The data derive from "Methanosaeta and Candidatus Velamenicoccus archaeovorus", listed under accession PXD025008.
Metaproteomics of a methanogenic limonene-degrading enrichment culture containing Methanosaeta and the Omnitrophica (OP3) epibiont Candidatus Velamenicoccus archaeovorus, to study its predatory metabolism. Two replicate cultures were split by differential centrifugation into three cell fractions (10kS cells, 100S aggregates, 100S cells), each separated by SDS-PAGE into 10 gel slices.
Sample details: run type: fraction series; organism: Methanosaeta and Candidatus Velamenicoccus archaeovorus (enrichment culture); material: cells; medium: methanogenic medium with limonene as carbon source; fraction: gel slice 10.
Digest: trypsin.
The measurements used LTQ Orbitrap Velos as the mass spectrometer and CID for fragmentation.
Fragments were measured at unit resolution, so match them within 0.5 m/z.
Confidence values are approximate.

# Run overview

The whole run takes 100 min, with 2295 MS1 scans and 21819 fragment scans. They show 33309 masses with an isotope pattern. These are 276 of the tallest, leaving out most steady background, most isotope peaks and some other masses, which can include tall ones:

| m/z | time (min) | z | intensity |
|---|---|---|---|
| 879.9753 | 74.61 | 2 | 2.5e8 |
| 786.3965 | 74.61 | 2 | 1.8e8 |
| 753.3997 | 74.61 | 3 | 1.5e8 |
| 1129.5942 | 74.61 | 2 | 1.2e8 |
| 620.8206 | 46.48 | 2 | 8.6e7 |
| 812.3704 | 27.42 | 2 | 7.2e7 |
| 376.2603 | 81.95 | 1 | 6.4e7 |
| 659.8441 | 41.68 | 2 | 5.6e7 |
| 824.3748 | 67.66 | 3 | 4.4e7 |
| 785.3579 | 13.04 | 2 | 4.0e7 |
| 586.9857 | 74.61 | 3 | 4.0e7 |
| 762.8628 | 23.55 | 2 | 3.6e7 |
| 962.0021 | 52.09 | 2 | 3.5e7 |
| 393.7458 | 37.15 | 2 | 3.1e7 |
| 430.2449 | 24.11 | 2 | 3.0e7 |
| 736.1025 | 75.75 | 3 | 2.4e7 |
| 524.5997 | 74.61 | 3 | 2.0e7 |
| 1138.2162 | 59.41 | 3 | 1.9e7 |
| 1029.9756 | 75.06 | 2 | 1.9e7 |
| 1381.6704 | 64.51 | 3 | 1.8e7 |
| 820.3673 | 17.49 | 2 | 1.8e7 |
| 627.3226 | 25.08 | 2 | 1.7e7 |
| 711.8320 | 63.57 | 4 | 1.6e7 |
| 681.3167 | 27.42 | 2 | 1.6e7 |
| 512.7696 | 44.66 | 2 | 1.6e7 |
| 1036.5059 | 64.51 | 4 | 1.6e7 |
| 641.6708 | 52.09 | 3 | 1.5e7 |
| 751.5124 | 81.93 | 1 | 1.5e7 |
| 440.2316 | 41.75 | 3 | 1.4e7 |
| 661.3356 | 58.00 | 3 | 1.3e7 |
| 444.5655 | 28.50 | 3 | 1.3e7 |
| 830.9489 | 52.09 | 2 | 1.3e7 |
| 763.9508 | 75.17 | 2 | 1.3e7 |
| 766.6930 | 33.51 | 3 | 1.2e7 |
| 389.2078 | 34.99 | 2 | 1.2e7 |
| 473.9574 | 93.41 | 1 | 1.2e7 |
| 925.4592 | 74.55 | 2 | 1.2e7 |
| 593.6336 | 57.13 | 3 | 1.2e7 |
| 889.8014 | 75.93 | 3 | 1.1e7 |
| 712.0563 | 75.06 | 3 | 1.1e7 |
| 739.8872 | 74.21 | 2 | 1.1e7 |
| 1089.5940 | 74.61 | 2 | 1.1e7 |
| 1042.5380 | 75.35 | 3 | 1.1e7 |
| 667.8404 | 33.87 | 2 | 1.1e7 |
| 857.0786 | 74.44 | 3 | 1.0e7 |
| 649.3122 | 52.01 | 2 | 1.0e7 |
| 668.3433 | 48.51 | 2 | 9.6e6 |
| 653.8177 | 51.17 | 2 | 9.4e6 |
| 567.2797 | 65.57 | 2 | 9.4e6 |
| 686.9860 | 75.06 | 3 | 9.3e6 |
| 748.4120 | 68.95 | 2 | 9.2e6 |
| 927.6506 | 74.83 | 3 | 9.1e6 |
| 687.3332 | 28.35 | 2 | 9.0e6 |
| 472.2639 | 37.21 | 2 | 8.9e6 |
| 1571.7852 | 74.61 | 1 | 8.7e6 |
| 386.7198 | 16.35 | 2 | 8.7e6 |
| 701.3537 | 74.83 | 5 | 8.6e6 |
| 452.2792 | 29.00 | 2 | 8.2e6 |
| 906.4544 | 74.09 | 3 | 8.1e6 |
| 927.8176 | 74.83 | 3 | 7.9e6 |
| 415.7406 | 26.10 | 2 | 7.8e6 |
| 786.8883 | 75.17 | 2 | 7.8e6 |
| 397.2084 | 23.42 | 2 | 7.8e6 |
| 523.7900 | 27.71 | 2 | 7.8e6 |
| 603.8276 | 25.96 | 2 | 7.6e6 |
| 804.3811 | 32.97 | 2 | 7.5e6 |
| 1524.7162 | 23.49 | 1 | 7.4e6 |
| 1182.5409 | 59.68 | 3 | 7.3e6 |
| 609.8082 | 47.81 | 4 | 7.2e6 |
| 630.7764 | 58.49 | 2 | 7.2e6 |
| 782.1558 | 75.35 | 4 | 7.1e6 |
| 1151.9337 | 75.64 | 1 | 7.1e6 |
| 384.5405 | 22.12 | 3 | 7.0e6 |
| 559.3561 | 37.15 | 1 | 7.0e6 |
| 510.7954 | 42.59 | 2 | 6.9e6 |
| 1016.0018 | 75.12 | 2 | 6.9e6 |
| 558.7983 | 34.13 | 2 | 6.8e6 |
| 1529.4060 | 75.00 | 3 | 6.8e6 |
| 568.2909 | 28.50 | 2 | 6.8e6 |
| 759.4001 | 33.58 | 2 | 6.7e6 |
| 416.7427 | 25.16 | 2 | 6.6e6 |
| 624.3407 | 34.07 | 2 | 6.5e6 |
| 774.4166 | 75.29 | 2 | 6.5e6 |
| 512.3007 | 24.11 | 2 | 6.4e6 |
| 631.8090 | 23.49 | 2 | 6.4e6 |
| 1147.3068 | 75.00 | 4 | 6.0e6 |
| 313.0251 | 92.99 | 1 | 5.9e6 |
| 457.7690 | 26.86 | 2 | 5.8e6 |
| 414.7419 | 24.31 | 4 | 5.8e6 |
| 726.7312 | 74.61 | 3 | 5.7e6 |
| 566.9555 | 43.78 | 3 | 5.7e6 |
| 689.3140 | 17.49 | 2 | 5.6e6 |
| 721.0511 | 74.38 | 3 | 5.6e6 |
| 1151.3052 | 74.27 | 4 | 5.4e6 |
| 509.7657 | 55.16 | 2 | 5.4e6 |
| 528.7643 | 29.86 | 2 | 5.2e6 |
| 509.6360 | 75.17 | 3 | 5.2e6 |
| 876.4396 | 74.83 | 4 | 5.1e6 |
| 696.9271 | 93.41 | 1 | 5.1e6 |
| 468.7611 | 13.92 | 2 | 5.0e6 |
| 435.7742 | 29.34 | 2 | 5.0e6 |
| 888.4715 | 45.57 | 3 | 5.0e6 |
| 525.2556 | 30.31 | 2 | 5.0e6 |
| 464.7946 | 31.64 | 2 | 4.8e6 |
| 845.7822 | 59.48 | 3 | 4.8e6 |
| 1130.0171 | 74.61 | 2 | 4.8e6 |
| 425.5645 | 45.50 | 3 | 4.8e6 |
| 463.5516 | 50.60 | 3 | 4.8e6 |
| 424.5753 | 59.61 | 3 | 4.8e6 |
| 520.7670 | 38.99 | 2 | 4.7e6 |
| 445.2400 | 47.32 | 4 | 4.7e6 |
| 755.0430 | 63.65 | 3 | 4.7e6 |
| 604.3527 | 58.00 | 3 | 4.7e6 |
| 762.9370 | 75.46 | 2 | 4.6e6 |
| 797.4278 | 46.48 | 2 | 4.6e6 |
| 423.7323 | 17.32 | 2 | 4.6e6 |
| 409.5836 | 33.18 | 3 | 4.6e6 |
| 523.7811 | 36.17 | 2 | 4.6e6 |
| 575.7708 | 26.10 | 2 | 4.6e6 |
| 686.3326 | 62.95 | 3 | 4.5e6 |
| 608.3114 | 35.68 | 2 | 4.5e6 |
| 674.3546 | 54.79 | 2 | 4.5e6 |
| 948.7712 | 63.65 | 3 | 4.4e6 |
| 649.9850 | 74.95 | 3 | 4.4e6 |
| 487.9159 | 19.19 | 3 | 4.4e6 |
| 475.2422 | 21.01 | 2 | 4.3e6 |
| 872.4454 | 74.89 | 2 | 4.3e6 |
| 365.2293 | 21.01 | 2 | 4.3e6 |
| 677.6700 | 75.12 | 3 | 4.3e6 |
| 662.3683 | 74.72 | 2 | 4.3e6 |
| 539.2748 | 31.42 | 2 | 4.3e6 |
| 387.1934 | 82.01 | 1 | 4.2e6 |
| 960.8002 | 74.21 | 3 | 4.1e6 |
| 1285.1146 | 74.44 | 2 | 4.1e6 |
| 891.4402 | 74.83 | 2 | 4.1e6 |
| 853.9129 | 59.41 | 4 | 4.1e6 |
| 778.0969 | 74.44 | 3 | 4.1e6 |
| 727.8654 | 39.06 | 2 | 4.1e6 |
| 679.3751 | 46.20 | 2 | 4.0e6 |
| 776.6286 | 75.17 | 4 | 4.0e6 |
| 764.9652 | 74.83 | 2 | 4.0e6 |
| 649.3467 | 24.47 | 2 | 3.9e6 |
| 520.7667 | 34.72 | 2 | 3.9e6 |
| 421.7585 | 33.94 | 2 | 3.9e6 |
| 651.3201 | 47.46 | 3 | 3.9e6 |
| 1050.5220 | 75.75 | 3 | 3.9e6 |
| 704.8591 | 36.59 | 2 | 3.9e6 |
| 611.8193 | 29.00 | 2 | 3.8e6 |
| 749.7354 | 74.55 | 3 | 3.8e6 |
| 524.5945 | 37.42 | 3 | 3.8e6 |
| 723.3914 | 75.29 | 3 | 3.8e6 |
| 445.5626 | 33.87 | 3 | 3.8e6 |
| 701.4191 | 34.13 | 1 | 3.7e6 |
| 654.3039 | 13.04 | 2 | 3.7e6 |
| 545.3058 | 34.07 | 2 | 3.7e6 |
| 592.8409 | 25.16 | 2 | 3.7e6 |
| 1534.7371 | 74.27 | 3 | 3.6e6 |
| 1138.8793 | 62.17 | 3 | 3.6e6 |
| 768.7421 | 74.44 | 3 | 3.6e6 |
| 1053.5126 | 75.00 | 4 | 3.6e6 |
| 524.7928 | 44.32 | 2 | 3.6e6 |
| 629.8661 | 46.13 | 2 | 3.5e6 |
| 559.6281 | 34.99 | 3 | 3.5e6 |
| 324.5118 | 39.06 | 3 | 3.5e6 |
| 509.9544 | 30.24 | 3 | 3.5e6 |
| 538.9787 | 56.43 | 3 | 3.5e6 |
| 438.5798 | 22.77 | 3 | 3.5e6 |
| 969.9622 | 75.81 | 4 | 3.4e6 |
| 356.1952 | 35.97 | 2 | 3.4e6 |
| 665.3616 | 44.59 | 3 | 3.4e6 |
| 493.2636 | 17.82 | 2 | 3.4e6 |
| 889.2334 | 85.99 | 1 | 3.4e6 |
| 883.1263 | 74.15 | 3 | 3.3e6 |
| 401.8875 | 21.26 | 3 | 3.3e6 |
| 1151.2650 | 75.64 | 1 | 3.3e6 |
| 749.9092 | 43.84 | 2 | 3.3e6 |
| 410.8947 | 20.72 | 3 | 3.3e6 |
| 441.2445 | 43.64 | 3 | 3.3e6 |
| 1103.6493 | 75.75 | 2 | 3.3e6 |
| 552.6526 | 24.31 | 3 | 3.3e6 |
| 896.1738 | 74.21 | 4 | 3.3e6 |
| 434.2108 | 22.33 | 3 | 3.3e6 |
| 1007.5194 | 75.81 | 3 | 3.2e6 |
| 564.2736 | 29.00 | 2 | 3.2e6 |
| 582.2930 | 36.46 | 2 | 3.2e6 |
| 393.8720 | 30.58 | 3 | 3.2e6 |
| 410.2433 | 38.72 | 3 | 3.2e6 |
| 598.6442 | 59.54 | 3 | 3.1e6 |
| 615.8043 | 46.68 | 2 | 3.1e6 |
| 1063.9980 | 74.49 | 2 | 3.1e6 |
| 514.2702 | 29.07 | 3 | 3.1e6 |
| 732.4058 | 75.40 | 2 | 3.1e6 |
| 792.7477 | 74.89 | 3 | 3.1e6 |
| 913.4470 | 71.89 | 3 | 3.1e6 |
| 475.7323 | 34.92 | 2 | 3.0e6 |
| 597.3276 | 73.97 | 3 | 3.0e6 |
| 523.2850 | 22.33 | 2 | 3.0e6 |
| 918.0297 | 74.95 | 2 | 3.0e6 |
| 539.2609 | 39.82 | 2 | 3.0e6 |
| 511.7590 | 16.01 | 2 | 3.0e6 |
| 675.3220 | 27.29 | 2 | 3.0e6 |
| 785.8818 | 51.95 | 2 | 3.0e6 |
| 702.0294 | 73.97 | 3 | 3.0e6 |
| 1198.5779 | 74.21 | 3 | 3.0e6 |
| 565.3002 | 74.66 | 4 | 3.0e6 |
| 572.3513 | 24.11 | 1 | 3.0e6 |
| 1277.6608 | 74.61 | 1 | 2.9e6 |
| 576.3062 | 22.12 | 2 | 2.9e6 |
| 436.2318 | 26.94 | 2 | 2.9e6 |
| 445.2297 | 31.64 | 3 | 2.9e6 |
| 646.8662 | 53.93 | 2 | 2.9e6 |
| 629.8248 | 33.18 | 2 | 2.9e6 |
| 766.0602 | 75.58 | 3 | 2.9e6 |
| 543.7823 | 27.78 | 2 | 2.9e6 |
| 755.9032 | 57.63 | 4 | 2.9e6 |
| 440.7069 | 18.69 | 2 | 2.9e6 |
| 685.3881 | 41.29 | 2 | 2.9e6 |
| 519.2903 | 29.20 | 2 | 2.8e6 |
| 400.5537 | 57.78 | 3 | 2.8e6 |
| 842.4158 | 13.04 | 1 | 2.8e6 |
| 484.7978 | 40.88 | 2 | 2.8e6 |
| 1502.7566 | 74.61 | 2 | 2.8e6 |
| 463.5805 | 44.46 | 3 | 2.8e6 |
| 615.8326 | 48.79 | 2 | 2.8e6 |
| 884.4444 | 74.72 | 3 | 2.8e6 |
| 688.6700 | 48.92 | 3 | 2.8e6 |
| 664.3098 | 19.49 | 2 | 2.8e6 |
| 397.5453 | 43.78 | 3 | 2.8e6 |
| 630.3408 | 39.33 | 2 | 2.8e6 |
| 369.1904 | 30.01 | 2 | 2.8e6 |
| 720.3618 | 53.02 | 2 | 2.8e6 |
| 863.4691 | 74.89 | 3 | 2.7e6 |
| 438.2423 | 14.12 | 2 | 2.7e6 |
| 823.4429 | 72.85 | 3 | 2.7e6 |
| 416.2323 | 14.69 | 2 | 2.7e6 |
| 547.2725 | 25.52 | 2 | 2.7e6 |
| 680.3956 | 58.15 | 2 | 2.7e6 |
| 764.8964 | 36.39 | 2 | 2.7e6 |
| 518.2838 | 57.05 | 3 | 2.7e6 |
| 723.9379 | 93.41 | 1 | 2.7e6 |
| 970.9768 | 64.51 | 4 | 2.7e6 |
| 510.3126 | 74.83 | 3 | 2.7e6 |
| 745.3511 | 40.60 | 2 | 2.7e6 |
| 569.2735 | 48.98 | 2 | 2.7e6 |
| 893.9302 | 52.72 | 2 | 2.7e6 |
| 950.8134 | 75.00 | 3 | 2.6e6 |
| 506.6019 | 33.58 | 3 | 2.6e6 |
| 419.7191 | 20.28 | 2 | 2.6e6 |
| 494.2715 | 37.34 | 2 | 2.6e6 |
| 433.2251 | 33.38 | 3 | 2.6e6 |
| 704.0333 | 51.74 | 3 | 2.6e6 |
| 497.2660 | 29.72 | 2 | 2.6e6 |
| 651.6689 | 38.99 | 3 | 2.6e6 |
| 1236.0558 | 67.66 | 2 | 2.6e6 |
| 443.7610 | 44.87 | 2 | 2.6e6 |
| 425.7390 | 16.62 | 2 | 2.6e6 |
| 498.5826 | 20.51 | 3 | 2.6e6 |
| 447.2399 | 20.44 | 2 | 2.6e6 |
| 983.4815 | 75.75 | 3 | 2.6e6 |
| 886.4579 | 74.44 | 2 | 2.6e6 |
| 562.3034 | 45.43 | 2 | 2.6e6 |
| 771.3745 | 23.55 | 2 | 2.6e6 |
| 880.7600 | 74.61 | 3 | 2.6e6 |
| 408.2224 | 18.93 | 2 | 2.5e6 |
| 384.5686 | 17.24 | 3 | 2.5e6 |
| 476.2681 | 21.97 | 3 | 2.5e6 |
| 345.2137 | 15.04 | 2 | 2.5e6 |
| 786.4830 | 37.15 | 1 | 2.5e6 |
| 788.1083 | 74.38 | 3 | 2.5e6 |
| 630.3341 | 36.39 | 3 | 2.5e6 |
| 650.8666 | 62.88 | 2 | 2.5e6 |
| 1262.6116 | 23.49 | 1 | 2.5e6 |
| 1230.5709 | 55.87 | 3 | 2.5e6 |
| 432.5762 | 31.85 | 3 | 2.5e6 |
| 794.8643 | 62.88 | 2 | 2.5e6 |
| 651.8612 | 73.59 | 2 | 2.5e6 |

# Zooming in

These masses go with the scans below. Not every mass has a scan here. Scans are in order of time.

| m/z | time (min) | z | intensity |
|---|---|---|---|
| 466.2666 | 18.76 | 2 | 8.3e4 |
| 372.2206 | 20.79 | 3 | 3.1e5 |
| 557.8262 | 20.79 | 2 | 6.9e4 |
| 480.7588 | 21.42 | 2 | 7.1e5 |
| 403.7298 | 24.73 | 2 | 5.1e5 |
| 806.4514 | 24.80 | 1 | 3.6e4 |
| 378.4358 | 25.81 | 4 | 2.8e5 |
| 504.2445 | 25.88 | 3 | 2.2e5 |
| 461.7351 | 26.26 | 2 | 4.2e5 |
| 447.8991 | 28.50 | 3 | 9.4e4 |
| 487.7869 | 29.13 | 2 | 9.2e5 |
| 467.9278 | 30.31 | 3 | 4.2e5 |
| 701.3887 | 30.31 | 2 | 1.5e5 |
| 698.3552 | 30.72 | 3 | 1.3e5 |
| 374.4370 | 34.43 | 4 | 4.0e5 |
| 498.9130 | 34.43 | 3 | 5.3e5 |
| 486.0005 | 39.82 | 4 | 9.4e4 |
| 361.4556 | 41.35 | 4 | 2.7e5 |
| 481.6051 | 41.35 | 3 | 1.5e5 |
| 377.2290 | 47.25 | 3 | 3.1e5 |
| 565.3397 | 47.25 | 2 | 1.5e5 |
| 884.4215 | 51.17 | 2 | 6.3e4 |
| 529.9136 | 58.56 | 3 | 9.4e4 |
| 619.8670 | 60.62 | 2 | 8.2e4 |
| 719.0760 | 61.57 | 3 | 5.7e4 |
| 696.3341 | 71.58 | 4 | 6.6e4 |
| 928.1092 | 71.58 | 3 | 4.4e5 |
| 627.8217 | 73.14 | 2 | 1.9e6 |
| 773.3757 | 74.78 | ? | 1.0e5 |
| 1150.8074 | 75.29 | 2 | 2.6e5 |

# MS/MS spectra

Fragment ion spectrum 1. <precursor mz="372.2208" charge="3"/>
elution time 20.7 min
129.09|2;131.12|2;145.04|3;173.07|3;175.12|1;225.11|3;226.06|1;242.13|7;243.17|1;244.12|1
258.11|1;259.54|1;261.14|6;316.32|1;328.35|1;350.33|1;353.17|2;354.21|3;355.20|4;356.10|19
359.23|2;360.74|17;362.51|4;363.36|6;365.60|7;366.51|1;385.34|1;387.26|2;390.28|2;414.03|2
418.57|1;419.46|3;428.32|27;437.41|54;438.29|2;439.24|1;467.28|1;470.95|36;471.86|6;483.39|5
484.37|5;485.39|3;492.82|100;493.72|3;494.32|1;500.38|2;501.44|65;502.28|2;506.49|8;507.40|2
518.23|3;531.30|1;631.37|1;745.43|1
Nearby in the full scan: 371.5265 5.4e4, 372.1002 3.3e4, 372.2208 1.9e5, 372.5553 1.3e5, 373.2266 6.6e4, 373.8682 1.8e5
Leading candidate: LQELIKENK
Chance of being right: 0.99
Other contenders: none
Fragment assignments:
- y2, 261.14
- y4, 518.23
- y7^2, 437.41
- y8^2, 501.44
- b2, 242.13
- b6^2, 363.36
- y1-18, 129.09
- b2-17, 225.11

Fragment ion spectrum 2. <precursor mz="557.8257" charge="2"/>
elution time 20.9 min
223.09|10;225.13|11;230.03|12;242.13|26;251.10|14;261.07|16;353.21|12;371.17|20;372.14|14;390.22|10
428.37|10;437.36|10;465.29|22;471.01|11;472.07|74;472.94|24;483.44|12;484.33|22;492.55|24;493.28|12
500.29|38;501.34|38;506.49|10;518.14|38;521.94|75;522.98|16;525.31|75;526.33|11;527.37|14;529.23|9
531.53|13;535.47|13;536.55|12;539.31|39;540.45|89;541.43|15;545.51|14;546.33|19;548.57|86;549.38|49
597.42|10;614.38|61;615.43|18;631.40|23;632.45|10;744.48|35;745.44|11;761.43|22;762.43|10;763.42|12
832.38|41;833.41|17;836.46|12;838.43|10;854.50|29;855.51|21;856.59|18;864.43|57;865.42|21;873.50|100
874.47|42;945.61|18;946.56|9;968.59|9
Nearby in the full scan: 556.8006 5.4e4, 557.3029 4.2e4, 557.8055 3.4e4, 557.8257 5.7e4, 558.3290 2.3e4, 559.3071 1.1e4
The same neutral mass as scan 1, at another charge and at about the same time. Recurring here: that scan's b2, y2, y4 and y7^2.
Leading candidate: LQELIKENK
Chance of being right: 0.99
Other contenders: none
Fragment assignments:
- y2, 261.07
- y3, 390.22
- y4, 518.14
- y5, 631.40
- y6, 744.48
- y7, 873.50
- y7^2, 437.36
- b2, 242.13
- b3, 371.17
- b4, 484.33
- b5, 597.42
- b7, 854.50
- b8, 968.59
- b2-17, 225.13
- b3-18, 353.21
- b7-18, 836.46
- precursor-18^2, 548.57
- y5+i, 632.45
- y6+i, 745.44
- y7+i, 874.47

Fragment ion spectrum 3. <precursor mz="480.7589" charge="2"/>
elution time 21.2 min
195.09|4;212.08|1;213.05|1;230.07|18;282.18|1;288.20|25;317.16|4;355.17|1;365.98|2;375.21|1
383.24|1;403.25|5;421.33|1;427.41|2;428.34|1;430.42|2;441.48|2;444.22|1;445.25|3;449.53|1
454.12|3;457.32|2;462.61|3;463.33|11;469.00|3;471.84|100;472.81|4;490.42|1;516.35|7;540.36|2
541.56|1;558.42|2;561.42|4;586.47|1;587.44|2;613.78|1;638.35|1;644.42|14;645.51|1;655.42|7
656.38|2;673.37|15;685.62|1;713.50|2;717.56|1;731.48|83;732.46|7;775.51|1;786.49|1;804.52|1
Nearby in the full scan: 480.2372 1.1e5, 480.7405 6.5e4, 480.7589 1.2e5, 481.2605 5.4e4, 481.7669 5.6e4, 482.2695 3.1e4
Leading candidate: TQSGAIDIR
Chance of being right: 0.99
Other contenders: none
Fragment assignments:
- y2, 288.20
- y3, 403.25
- y4, 516.35
- y5, 587.44
- y6, 644.42
- y7, 731.48
- b2, 230.07
- b3, 317.16
- b5, 445.25
- b6, 558.42
- b7, 673.37
- y7-18, 713.50
- b7-18, 655.42
- precursor-18^2, 471.84
- y6+i, 645.51
- y7+i, 732.46

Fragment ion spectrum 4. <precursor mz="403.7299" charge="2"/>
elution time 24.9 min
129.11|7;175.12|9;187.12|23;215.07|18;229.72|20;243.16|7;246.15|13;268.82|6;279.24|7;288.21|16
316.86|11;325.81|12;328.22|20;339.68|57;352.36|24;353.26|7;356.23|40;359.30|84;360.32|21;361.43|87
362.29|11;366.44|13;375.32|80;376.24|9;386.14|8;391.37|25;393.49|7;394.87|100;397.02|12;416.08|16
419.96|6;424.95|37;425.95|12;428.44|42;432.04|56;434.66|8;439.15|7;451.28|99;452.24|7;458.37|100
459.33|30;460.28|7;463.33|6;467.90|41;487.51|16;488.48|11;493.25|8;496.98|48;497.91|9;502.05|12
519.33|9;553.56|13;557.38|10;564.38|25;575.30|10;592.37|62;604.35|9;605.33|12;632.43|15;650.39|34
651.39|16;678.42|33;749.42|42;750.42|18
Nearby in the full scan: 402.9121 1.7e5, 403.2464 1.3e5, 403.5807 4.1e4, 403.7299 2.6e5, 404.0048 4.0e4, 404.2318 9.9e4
Leading candidate: GANIYLR
Chance of being right: 0.99
Other contenders: none
Fragment assignments:
- y1, 175.12
- y2, 288.21
- y3, 451.28
- y4, 564.38
- y5, 678.42
- y5^2, 339.68
- y6, 749.42
- y6^2, 375.32
- b2, 129.11
- b3, 243.16
- b4, 356.23
- b5, 519.33
- b6, 632.43
- a3, 215.07
- a4, 328.22
- a6, 604.35
- precursor-18^2, 394.87
- y3+i, 452.24
- y6+i, 750.42

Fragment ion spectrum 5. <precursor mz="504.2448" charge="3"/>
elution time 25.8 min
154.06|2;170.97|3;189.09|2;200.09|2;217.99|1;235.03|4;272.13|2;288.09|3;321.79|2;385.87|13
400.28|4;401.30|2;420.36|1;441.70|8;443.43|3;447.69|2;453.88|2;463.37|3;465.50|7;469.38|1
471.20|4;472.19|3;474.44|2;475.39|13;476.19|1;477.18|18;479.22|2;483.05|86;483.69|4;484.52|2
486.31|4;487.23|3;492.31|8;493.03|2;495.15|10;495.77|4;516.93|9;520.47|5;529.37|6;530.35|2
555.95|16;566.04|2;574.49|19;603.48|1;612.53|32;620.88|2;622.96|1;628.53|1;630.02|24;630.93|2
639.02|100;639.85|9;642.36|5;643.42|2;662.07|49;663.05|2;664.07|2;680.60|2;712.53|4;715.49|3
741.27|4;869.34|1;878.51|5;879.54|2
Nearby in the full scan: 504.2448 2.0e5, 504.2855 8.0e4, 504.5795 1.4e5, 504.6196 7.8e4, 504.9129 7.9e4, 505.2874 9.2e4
Leading candidate: SM(+15.99)EDFDKLEKPR
Chance of being right: 0.99
Other contenders: none
Fragment assignments:
- y2, 272.13
- y3, 400.28
- y4, 529.37
- y5, 642.36
- y6^2, 385.87
- y7^2, 443.43
- y8^2, 516.93
- y9^2, 574.49
- y10^2, 639.02
- y11^2, 712.53
- y11^3, 475.39
- b2, 235.03
- b4, 479.22
- b6, 741.27
- b7, 869.34
- b9^2, 555.95
- y10-18^2, 630.02
- b8-18^2 or b8-17^2, 483.05
- y4+i, 530.35
- y5+i, 643.42

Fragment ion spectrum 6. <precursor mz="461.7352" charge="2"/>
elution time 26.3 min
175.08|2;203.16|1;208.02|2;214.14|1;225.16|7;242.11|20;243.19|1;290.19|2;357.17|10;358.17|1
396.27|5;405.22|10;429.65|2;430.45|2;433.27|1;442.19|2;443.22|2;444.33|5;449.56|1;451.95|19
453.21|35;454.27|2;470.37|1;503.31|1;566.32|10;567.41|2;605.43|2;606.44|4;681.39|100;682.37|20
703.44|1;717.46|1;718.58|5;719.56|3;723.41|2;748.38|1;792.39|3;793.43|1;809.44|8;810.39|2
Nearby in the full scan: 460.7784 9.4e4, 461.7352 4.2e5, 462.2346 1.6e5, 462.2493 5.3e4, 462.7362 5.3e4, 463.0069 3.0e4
Leading candidate: IQDLYDR
Chance of being right: 0.99
Other contenders: none
Fragment assignments:
- y2, 290.19
- y4, 566.32
- y5, 681.39
- y6, 809.44
- y6^2, 405.22
- b2, 242.11
- b3, 357.17
- b6, 748.38
- y6-17, 792.39
- y6-18^2, 396.27
- b2-17, 225.16
- a5, 605.43
- b3+i, 358.17
- y4+i, 567.41
- y5+i, 682.37
- y6-17+i, 793.43
- y6+i, 810.39

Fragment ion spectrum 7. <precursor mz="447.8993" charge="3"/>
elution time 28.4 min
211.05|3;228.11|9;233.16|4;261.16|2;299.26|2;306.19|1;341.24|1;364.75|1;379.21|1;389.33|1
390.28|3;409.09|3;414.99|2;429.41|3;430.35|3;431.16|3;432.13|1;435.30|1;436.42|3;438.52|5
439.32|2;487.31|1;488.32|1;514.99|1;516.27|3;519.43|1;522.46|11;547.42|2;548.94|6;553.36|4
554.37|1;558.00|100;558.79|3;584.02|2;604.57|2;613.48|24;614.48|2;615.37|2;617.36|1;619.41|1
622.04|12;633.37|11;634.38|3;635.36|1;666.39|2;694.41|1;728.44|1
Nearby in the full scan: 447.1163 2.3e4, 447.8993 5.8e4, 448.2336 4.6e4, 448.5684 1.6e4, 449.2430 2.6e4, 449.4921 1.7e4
Leading candidate: VQAGEELVHTMK
Chance of being right: 0.99
Other contenders: none
Fragment assignments:
- y4, 516.27
- y5, 615.37
- y7^2, 429.41
- y9^2, 522.46
- y10^2, 558.00
- y11^2, 622.04
- b2, 228.11
- b2-17, 211.05

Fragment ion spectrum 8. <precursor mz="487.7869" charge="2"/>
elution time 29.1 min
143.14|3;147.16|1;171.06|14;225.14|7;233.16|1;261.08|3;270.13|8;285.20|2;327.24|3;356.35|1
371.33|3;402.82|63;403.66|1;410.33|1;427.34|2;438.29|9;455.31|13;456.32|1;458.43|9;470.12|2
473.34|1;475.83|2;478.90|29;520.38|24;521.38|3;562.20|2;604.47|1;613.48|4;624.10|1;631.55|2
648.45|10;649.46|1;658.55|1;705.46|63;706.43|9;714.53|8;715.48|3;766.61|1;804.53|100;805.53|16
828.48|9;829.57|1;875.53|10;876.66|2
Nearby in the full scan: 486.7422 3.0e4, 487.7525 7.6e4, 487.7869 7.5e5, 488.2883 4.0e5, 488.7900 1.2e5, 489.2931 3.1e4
Leading candidate: VAVGQPYLK
Chance of being right: 0.99
Other contenders: none
Fragment assignments:
- y1, 147.16
- y4, 520.38
- y5, 648.45
- y6, 705.46
- y7, 804.53
- y7^2, 402.82
- y8, 875.53
- b2, 171.06
- b3, 270.13
- b4, 327.24
- b5, 455.31
- b8, 828.48
- a2, 143.14
- b5-17 or y8^2, 438.29
- precursor-18^2, 478.90
- b5+i, 456.32
- y4+i, 521.38
- y5+i, 649.46
- y6+i, 706.43
- y7+i, 805.53
- b8+i, 829.57
- y8+i, 876.66

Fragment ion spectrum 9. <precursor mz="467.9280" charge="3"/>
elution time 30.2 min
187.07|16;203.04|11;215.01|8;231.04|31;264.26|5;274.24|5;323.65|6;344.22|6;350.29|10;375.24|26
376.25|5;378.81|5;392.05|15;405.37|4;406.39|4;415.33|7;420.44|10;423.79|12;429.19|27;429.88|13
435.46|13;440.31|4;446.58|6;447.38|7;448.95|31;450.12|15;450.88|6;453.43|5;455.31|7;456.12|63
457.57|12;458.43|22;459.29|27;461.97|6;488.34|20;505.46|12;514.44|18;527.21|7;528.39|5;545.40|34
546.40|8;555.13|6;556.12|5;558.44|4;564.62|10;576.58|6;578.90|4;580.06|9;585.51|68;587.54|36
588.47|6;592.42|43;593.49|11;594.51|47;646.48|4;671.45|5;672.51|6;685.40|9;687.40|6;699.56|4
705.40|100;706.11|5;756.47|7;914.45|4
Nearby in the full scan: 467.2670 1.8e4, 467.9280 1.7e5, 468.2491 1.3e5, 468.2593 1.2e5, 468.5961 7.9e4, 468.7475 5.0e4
Leading candidate: DVNKVEATGLTVR
Chance of being right: 0.99
Other contenders: none
Fragment assignments:
- y2, 274.24
- y3, 375.24
- y4, 488.34
- y5, 545.40
- y6, 646.48
- y6^2, 323.65
- y8^2, 423.79
- y11^2, 594.51
- b2, 215.01
- b6, 685.40
- b7, 756.47
- b7^2, 378.81
- b9, 914.45
- b10^2, 514.44
- y7-18^2, 350.29
- y11-18^2, 585.51
- b4-17, 440.31
- b8-18^2, 420.44
- b9-18^2, 448.95
- b10-18^2, 505.46
- a2, 187.07
- b8^2 or a4, 429.19
- b9^2 or b4, 457.57
- y3+i, 376.25
- y5+i, 546.40

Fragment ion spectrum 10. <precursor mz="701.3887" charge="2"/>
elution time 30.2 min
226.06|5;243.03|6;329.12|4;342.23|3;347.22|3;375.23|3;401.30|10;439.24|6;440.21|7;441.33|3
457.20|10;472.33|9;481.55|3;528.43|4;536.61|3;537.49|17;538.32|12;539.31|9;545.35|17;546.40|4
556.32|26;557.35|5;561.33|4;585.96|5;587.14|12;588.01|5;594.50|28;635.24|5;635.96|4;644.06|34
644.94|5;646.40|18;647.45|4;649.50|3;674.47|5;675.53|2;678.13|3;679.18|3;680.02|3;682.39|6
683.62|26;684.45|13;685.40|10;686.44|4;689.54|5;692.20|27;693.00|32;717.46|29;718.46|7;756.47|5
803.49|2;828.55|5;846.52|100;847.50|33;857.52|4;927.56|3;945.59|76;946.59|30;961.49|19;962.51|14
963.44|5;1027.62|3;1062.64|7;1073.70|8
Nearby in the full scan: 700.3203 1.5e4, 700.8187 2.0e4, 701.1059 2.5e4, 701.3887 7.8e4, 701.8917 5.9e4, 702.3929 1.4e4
Same neutral mass as scan 9, in a different charge state and at about the same time. The peaks in common include that scan's b6, b7, y3, y5, y6 and y11^2.
Leading candidate: DVNKVEATGLTVR
Chance of being right: 0.99
Other contenders: none
Fragment assignments:
- y3, 375.23
- y5, 545.35
- y6, 646.40
- y7, 717.46
- y8, 846.52
- y9, 945.59
- y10, 1073.70
- y10^2, 537.49
- y11^2, 594.50
- y12^2, 644.06
- b3, 329.12
- b4, 457.20
- b5, 556.32
- b6, 685.40
- b7, 756.47
- b8, 857.52
- b10, 1027.62
- y8-18, 828.55
- y9-18, 927.56
- b4-18, 439.24
- b4-17, 440.21
- precursor-18^2, 692.20
- b4-17+i, 441.33
- y5+i, 546.40
- b5+i, 557.35
- y6+i, 647.45
- b6+i, 686.44
- y7+i, 718.46
- y8+i, 847.50
- y9+i, 946.59

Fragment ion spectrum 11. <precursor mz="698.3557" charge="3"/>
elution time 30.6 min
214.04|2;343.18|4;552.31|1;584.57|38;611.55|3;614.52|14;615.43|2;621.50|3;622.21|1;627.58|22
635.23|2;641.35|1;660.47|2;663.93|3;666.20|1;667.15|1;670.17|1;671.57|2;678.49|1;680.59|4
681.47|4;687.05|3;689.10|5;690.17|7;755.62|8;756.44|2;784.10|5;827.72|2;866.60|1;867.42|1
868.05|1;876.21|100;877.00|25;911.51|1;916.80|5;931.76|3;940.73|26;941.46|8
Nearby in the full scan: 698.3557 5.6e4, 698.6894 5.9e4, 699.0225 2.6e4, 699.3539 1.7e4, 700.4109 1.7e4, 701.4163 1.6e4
Leading candidate: NVEPSGPGQPPVFSNSRPAR
Chance of being right: 0.90
Other contenders: none
Fragment assignments:
- y11^2, 614.52
- y14^2, 755.62
- y15^2, 784.10
- y17^3, 584.57
- y18^2, 940.73
- y18^3, 627.58
- b2, 214.04
- y17^2 or b17^2, 876.21

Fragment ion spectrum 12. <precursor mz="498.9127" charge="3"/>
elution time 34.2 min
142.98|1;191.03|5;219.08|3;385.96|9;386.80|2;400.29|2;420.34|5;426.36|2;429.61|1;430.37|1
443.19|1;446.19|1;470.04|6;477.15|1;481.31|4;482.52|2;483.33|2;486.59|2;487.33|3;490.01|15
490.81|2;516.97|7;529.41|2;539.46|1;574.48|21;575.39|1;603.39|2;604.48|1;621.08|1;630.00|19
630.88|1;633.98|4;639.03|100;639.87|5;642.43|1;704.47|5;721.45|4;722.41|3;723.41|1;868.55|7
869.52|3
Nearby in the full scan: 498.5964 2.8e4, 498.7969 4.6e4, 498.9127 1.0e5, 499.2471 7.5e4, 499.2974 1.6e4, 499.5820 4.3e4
Against scan 5, the neutral mass is about 16.00 Da lighter. Shared peaks include that scan's y6^2, y8^2, y9^2 and y10^2. Moved by the same mass, divided by the ion's charge: that scan's b2 to 219.08, y11^2 to 704.47, y11^3 to 470.04.
Leading candidate: SMEDFDKLEKPR
Chance of being right: 0.99
Other contenders: none
Fragment assignments:
- y6^2, 385.96
- y8^2, 516.97
- y9^2, 574.48
- y10^2, 639.03
- y10^3, 426.36
- y11^2, 704.47
- y11^3, 470.04
- b2, 219.08
- y7-17, 868.55
- y10-18^2, 630.00
- a2, 191.03
- y7-17+i, 869.52

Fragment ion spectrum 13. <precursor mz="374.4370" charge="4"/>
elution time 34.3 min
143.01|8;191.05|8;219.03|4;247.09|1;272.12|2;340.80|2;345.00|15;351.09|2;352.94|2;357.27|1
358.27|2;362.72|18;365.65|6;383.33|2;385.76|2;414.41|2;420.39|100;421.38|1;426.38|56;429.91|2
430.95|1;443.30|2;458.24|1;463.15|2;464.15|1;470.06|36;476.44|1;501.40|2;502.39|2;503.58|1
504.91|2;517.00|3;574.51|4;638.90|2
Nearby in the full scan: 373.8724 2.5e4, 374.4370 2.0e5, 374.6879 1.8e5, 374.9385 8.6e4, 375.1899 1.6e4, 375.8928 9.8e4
Same neutral mass as scan 12, in a different charge state and at about the same time. The peaks in common include scan 12's b2, y8^2, y9^2, y10^3 and y11^3.
Leading candidate: SMEDFDKLEKPR
Chance of being right: 0.99
Other contenders: none
Fragment assignments:
- y7^2, 443.30
- y8^2, 517.00
- y8^3, 345.00
- y9^2, 574.51
- y10^3, 426.38
- y11^3, 470.06
- b2, 219.03
- y10-18^3, 420.39
- a2, 191.05

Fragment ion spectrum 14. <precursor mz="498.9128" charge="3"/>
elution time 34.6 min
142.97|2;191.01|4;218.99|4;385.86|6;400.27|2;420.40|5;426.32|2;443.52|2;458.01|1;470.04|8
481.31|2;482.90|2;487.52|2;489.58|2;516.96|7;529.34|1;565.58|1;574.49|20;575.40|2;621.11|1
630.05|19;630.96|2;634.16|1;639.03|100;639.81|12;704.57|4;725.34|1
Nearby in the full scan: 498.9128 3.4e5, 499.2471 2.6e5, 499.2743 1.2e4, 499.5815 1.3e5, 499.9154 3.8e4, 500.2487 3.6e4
The same precursor as scan 12 and at about the same time. The peaks in common include scan 12's b2, y6^2, y8^2, y9^2, y10^2, y10^3, y11^2 and y11^3.
Leading candidate: SMEDFDKLEKPR
Chance of being right: 0.99
Other contenders: none
Fragment assignments:
- y3, 400.27
- y6^2, 385.86
- y8^2, 516.96
- y9^2, 574.49
- y10^2, 639.03
- y10^3, 426.32
- y11^2, 704.57
- y11^3, 470.04
- b2, 218.99
- y10-18^2, 630.05
- a2, 191.01

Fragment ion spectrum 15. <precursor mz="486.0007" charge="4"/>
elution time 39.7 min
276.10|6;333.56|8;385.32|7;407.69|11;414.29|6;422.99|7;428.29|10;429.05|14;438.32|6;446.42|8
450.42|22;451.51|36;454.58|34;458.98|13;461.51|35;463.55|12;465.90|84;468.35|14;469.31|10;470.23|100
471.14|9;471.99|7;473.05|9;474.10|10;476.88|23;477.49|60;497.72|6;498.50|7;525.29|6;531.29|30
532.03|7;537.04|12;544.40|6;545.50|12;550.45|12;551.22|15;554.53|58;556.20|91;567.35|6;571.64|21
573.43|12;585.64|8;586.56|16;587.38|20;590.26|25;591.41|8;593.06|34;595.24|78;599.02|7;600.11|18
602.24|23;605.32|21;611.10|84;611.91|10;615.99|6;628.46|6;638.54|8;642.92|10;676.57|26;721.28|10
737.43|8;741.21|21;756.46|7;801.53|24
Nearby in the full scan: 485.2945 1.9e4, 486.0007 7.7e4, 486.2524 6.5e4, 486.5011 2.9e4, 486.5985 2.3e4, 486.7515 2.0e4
Leading candidate: M(+15.99)QGQEMILKAEVEKYK
Chance of being right: 0.90
Other contenders: none
Fragment assignments:
- y3, 438.32
- y4, 567.35
- y8^2, 497.72
- y9^2, 554.53
- y10^2, 611.10
- y11^2, 676.57
- y11^3, 451.51
- y12^2, 741.21
- y14^3, 556.20
- b2, 276.10
- b5, 590.26
- b6, 721.28
- b11^2, 638.54
- b5+i, 591.41

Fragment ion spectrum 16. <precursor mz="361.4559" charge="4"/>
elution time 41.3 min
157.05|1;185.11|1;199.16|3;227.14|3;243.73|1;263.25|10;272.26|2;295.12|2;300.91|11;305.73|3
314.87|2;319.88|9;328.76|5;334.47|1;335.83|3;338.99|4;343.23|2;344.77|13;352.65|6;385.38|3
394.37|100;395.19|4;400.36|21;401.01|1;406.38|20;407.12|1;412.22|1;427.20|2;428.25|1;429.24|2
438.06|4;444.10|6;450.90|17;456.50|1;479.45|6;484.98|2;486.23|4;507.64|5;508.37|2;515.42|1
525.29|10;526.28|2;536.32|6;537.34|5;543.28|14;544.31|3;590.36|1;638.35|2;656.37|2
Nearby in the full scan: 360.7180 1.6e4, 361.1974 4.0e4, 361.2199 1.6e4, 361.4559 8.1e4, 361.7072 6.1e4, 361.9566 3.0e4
Leading candidate: LLSDGGLVEHFKK
Chance of being right: 0.99
Other contenders: none
Fragment assignments:
- y5^2, 344.77
- y6^2, 394.37
- y7^2, 450.90
- y7^3, 300.91
- y8^2, 479.45
- y11^3, 406.38
- b2, 227.14
- b5, 486.23
- b6, 543.28
- b6^2, 272.26
- b7^2, 328.76
- y11-18^3, 400.36
- b6-18, 525.29
- a2, 199.16
- b6-18^2 or y6^3, 263.25
- b7-18^2 or y8^3, 319.88
- b6-18+i, 526.28
- b6+i, 544.31

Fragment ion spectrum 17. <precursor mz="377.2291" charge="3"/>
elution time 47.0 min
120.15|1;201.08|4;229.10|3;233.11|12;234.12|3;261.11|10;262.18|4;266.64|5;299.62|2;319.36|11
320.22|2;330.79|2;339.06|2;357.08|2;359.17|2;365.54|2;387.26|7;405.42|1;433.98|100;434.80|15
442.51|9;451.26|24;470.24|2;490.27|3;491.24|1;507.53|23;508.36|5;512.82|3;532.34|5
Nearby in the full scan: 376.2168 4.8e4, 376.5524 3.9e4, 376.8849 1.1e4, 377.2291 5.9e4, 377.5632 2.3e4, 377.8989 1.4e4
Leading candidate: DLQIKPIFR
Chance of being right: 0.99
Other contenders: none
Fragment assignments:
- y4, 532.34
- y4^2, 266.64
- y5^2, 330.79
- y6^2, 387.26
- y7^2, 451.26
- b2, 229.10
- b4, 470.24
- b5^2, 299.62
- a2, 201.08

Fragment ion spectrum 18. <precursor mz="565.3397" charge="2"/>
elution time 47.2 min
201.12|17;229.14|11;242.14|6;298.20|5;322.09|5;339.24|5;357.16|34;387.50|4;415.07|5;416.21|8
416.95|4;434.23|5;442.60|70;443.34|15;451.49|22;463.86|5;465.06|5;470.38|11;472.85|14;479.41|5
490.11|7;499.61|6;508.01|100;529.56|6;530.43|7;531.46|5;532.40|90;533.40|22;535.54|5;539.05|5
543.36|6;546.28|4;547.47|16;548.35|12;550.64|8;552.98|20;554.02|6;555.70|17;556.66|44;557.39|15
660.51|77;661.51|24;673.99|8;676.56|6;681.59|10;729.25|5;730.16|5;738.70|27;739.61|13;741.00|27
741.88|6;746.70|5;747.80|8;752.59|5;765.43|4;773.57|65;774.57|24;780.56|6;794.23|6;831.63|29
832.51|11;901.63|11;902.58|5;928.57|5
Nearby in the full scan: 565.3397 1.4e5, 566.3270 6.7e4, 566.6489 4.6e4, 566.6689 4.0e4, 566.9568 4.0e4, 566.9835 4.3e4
The same neutral mass as scan 17, in a different charge state and at about the same time. The peaks in common include that scan's b2, b4, y4 and y7^2.
Leading candidate: DLQIKPIFR
Chance of being right: 0.99
Other contenders: none
Fragment assignments:
- y4, 532.40
- y5, 660.51
- y6, 773.57
- y7, 901.63
- y7^2, 451.49
- y8^2, 508.01
- b2, 229.14
- b3, 357.16
- b4, 470.38
- b3-18, 339.24
- a2, 201.12
- a7, 780.56
- precursor-18^2, 556.66
- y4+i, 533.40
- y5+i, 661.51
- y6+i, 774.57
- y7+i, 902.58

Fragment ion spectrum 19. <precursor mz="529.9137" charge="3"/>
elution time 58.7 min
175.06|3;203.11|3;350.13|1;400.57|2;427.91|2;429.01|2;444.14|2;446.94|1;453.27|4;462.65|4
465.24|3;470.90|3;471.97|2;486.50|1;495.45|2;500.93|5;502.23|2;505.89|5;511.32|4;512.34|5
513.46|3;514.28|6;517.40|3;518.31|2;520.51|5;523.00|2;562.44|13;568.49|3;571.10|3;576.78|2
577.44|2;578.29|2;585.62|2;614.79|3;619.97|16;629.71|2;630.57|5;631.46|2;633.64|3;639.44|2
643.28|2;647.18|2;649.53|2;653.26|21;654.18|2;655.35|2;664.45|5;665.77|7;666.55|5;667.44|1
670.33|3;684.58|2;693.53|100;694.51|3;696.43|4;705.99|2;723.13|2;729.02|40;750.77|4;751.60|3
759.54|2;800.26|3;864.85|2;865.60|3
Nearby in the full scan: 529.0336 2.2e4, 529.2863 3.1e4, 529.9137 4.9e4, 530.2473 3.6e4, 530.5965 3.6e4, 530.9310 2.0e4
Leading candidate: MAFDIKDAGGEMFR
Chance of being right: 0.99
Other contenders: none
Fragment assignments:
- y3, 453.27
- y6, 696.43
- y9^2, 505.89
- y10^2, 562.44
- y11^2, 619.97
- y12^2, 693.53
- y13^2, 729.02
- b2, 203.11
- b4, 465.24
- b11^2, 568.49

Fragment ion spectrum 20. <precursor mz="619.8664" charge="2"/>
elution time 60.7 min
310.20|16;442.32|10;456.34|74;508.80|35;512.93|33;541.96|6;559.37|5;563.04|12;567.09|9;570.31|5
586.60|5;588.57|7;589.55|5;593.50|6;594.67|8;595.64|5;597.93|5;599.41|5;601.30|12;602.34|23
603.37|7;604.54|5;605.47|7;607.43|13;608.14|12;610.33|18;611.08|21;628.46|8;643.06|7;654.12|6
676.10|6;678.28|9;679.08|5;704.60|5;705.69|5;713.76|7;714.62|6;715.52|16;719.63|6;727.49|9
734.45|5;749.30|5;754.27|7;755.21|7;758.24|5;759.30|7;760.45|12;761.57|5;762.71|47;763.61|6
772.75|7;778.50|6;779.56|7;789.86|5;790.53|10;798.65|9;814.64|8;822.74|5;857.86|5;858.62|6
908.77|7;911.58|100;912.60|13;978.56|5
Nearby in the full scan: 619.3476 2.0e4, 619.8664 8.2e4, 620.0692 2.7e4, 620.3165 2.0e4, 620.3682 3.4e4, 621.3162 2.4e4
Leading candidate: LTIPVSWPVAR
Chance of being right: 0.98
Other contenders: none
Fragment assignments:
- y4, 442.32
- y5, 628.46
- y6, 715.52
- y8, 911.58
- y8^2, 456.34
- y9^2, 512.93
- b3-18, 310.20
- b6-18, 593.50
- b7-18, 779.56
- precursor-18^2, 611.08
- y8+i, 912.60

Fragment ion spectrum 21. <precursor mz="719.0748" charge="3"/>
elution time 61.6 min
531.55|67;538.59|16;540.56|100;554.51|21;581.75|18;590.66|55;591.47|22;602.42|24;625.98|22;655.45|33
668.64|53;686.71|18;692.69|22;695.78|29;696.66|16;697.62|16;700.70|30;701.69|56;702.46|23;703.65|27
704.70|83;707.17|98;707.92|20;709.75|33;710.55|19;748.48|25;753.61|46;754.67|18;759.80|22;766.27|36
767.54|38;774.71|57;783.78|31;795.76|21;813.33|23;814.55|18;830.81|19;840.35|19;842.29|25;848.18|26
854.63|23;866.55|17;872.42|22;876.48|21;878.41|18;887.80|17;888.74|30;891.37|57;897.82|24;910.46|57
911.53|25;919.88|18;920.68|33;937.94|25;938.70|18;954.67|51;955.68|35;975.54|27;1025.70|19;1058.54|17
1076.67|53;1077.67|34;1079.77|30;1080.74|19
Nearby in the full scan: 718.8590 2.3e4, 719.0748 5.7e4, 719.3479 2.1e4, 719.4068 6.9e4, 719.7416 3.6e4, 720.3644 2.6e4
Leading candidate: VYVDIGTQVTPQTPVVLAVR
Chance of being right: 0.99
Other contenders: none
Fragment assignments:
- y7, 753.61
- y8, 854.63
- y10, 1079.77
- y10^2, 540.56
- y13^2, 704.70
- y15^2, 783.78
- y16^2, 840.35
- y17^2, 897.82
- b7, 748.48
- b8, 876.48
- b9, 975.54
- b10, 1076.67
- y7+i, 754.67
- b10+i, 1077.67
- y10+i, 1080.74

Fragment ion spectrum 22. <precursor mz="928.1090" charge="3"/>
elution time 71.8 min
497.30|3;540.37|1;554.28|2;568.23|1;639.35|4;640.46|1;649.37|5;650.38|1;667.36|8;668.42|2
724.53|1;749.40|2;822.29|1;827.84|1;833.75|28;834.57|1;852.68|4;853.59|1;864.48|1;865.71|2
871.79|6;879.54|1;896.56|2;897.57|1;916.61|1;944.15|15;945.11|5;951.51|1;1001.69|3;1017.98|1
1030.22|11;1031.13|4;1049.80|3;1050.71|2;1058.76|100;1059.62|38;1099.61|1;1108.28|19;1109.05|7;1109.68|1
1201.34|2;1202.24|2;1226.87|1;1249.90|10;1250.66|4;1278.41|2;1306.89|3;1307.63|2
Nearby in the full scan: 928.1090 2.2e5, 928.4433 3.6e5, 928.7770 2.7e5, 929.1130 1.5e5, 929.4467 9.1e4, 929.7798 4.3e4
Leading candidate: GIGGPWVGGDPFTSDIFKSDGTQMGQK
Chance of being right: 0.99
Other contenders: none
Fragment assignments:
- y7, 749.40
- y17^2, 944.15
- y18^2, 1001.69
- y19^2, 1030.22
- y20^2, 1058.76
- y21^2, 1108.28
- y23^2, 1249.90
- y23^3, 833.75
- y25^2, 1306.89
- b7, 667.36
- b11^2, 497.30
- b7-18, 649.37
- a7, 639.35
- b7-18+i, 650.38
- b7+i, 668.42

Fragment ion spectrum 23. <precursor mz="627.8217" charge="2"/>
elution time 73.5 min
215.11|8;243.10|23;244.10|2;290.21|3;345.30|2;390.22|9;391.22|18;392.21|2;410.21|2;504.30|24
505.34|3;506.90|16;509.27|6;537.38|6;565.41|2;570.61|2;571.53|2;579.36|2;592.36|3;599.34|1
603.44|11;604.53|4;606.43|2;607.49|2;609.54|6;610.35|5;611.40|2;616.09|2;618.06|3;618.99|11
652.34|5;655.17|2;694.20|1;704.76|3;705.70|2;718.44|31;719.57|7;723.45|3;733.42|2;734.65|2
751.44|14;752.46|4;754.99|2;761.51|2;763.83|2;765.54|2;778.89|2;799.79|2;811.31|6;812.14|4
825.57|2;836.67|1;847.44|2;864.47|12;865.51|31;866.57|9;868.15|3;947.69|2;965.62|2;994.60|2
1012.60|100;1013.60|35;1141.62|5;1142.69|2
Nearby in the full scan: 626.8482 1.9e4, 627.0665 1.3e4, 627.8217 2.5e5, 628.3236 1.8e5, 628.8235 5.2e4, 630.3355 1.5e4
Leading candidate: IEFFDVLTDR
Chance of being right: 0.99
Other contenders: none
Fragment assignments:
- y2, 290.21
- y3, 391.22
- y4, 504.30
- y5, 603.44
- y6, 718.44
- y7, 865.51
- y8, 1012.60
- y8^2, 506.90
- y9, 1141.62
- y9^2, 571.53
- b2, 243.10
- b3, 390.22
- b4, 537.38
- b5, 652.34
- b6, 751.44
- b7, 864.47
- b8, 965.62
- y8-18, 994.60
- b6-18, 733.42
- a2, 215.11
- a4, 509.27
- a6, 723.45
- precursor-18^2, 618.99
- y3+i, 392.21
- y4+i, 505.34
- y5+i, 604.53
- y6+i, 719.57
- b6+i, 752.46
- y7+i, 866.57
- y8+i, 1013.60
- y9+i, 1142.69

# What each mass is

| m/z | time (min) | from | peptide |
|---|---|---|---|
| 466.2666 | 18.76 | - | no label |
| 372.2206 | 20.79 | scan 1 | LQELIKENK |
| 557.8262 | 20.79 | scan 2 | LQELIKENK |
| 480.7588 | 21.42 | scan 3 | TQSGAIDIR |
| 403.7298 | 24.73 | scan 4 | GANIYLR |
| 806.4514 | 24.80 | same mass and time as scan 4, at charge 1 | GANIYLR |
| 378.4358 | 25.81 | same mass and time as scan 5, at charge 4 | SM(+15.99)EDFDKLEKPR |
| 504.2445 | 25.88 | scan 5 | SM(+15.99)EDFDKLEKPR |
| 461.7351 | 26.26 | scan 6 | IQDLYDR |
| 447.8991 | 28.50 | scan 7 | VQAGEELVHTMK |
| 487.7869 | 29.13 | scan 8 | VAVGQPYLK |
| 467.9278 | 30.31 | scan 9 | DVNKVEATGLTVR |
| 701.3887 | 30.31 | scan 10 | DVNKVEATGLTVR |
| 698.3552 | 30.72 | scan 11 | NVEPSGPGQPPVFSNSRPAR |
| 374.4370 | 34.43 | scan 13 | SMEDFDKLEKPR |
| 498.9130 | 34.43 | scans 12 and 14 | SMEDFDKLEKPR |
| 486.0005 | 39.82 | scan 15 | M(+15.99)QGQEMILKAEVEKYK |
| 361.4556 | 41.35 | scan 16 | LLSDGGLVEHFKK |
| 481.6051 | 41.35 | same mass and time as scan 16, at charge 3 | LLSDGGLVEHFKK |
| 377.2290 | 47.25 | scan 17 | DLQIKPIFR |
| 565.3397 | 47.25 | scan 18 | DLQIKPIFR |
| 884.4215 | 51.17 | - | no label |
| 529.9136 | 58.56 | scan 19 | MAFDIKDAGGEMFR |
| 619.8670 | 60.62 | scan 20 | LTIPVSWPVAR |
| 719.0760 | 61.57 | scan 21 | VYVDIGTQVTPQTPVVLAVR |
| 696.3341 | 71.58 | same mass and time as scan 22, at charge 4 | GIGGPWVGGDPFTSDIFKSDGTQMGQK |
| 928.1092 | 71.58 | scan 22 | GIGGPWVGGDPFTSDIFKSDGTQMGQK |
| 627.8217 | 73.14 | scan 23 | IEFFDVLTDR |
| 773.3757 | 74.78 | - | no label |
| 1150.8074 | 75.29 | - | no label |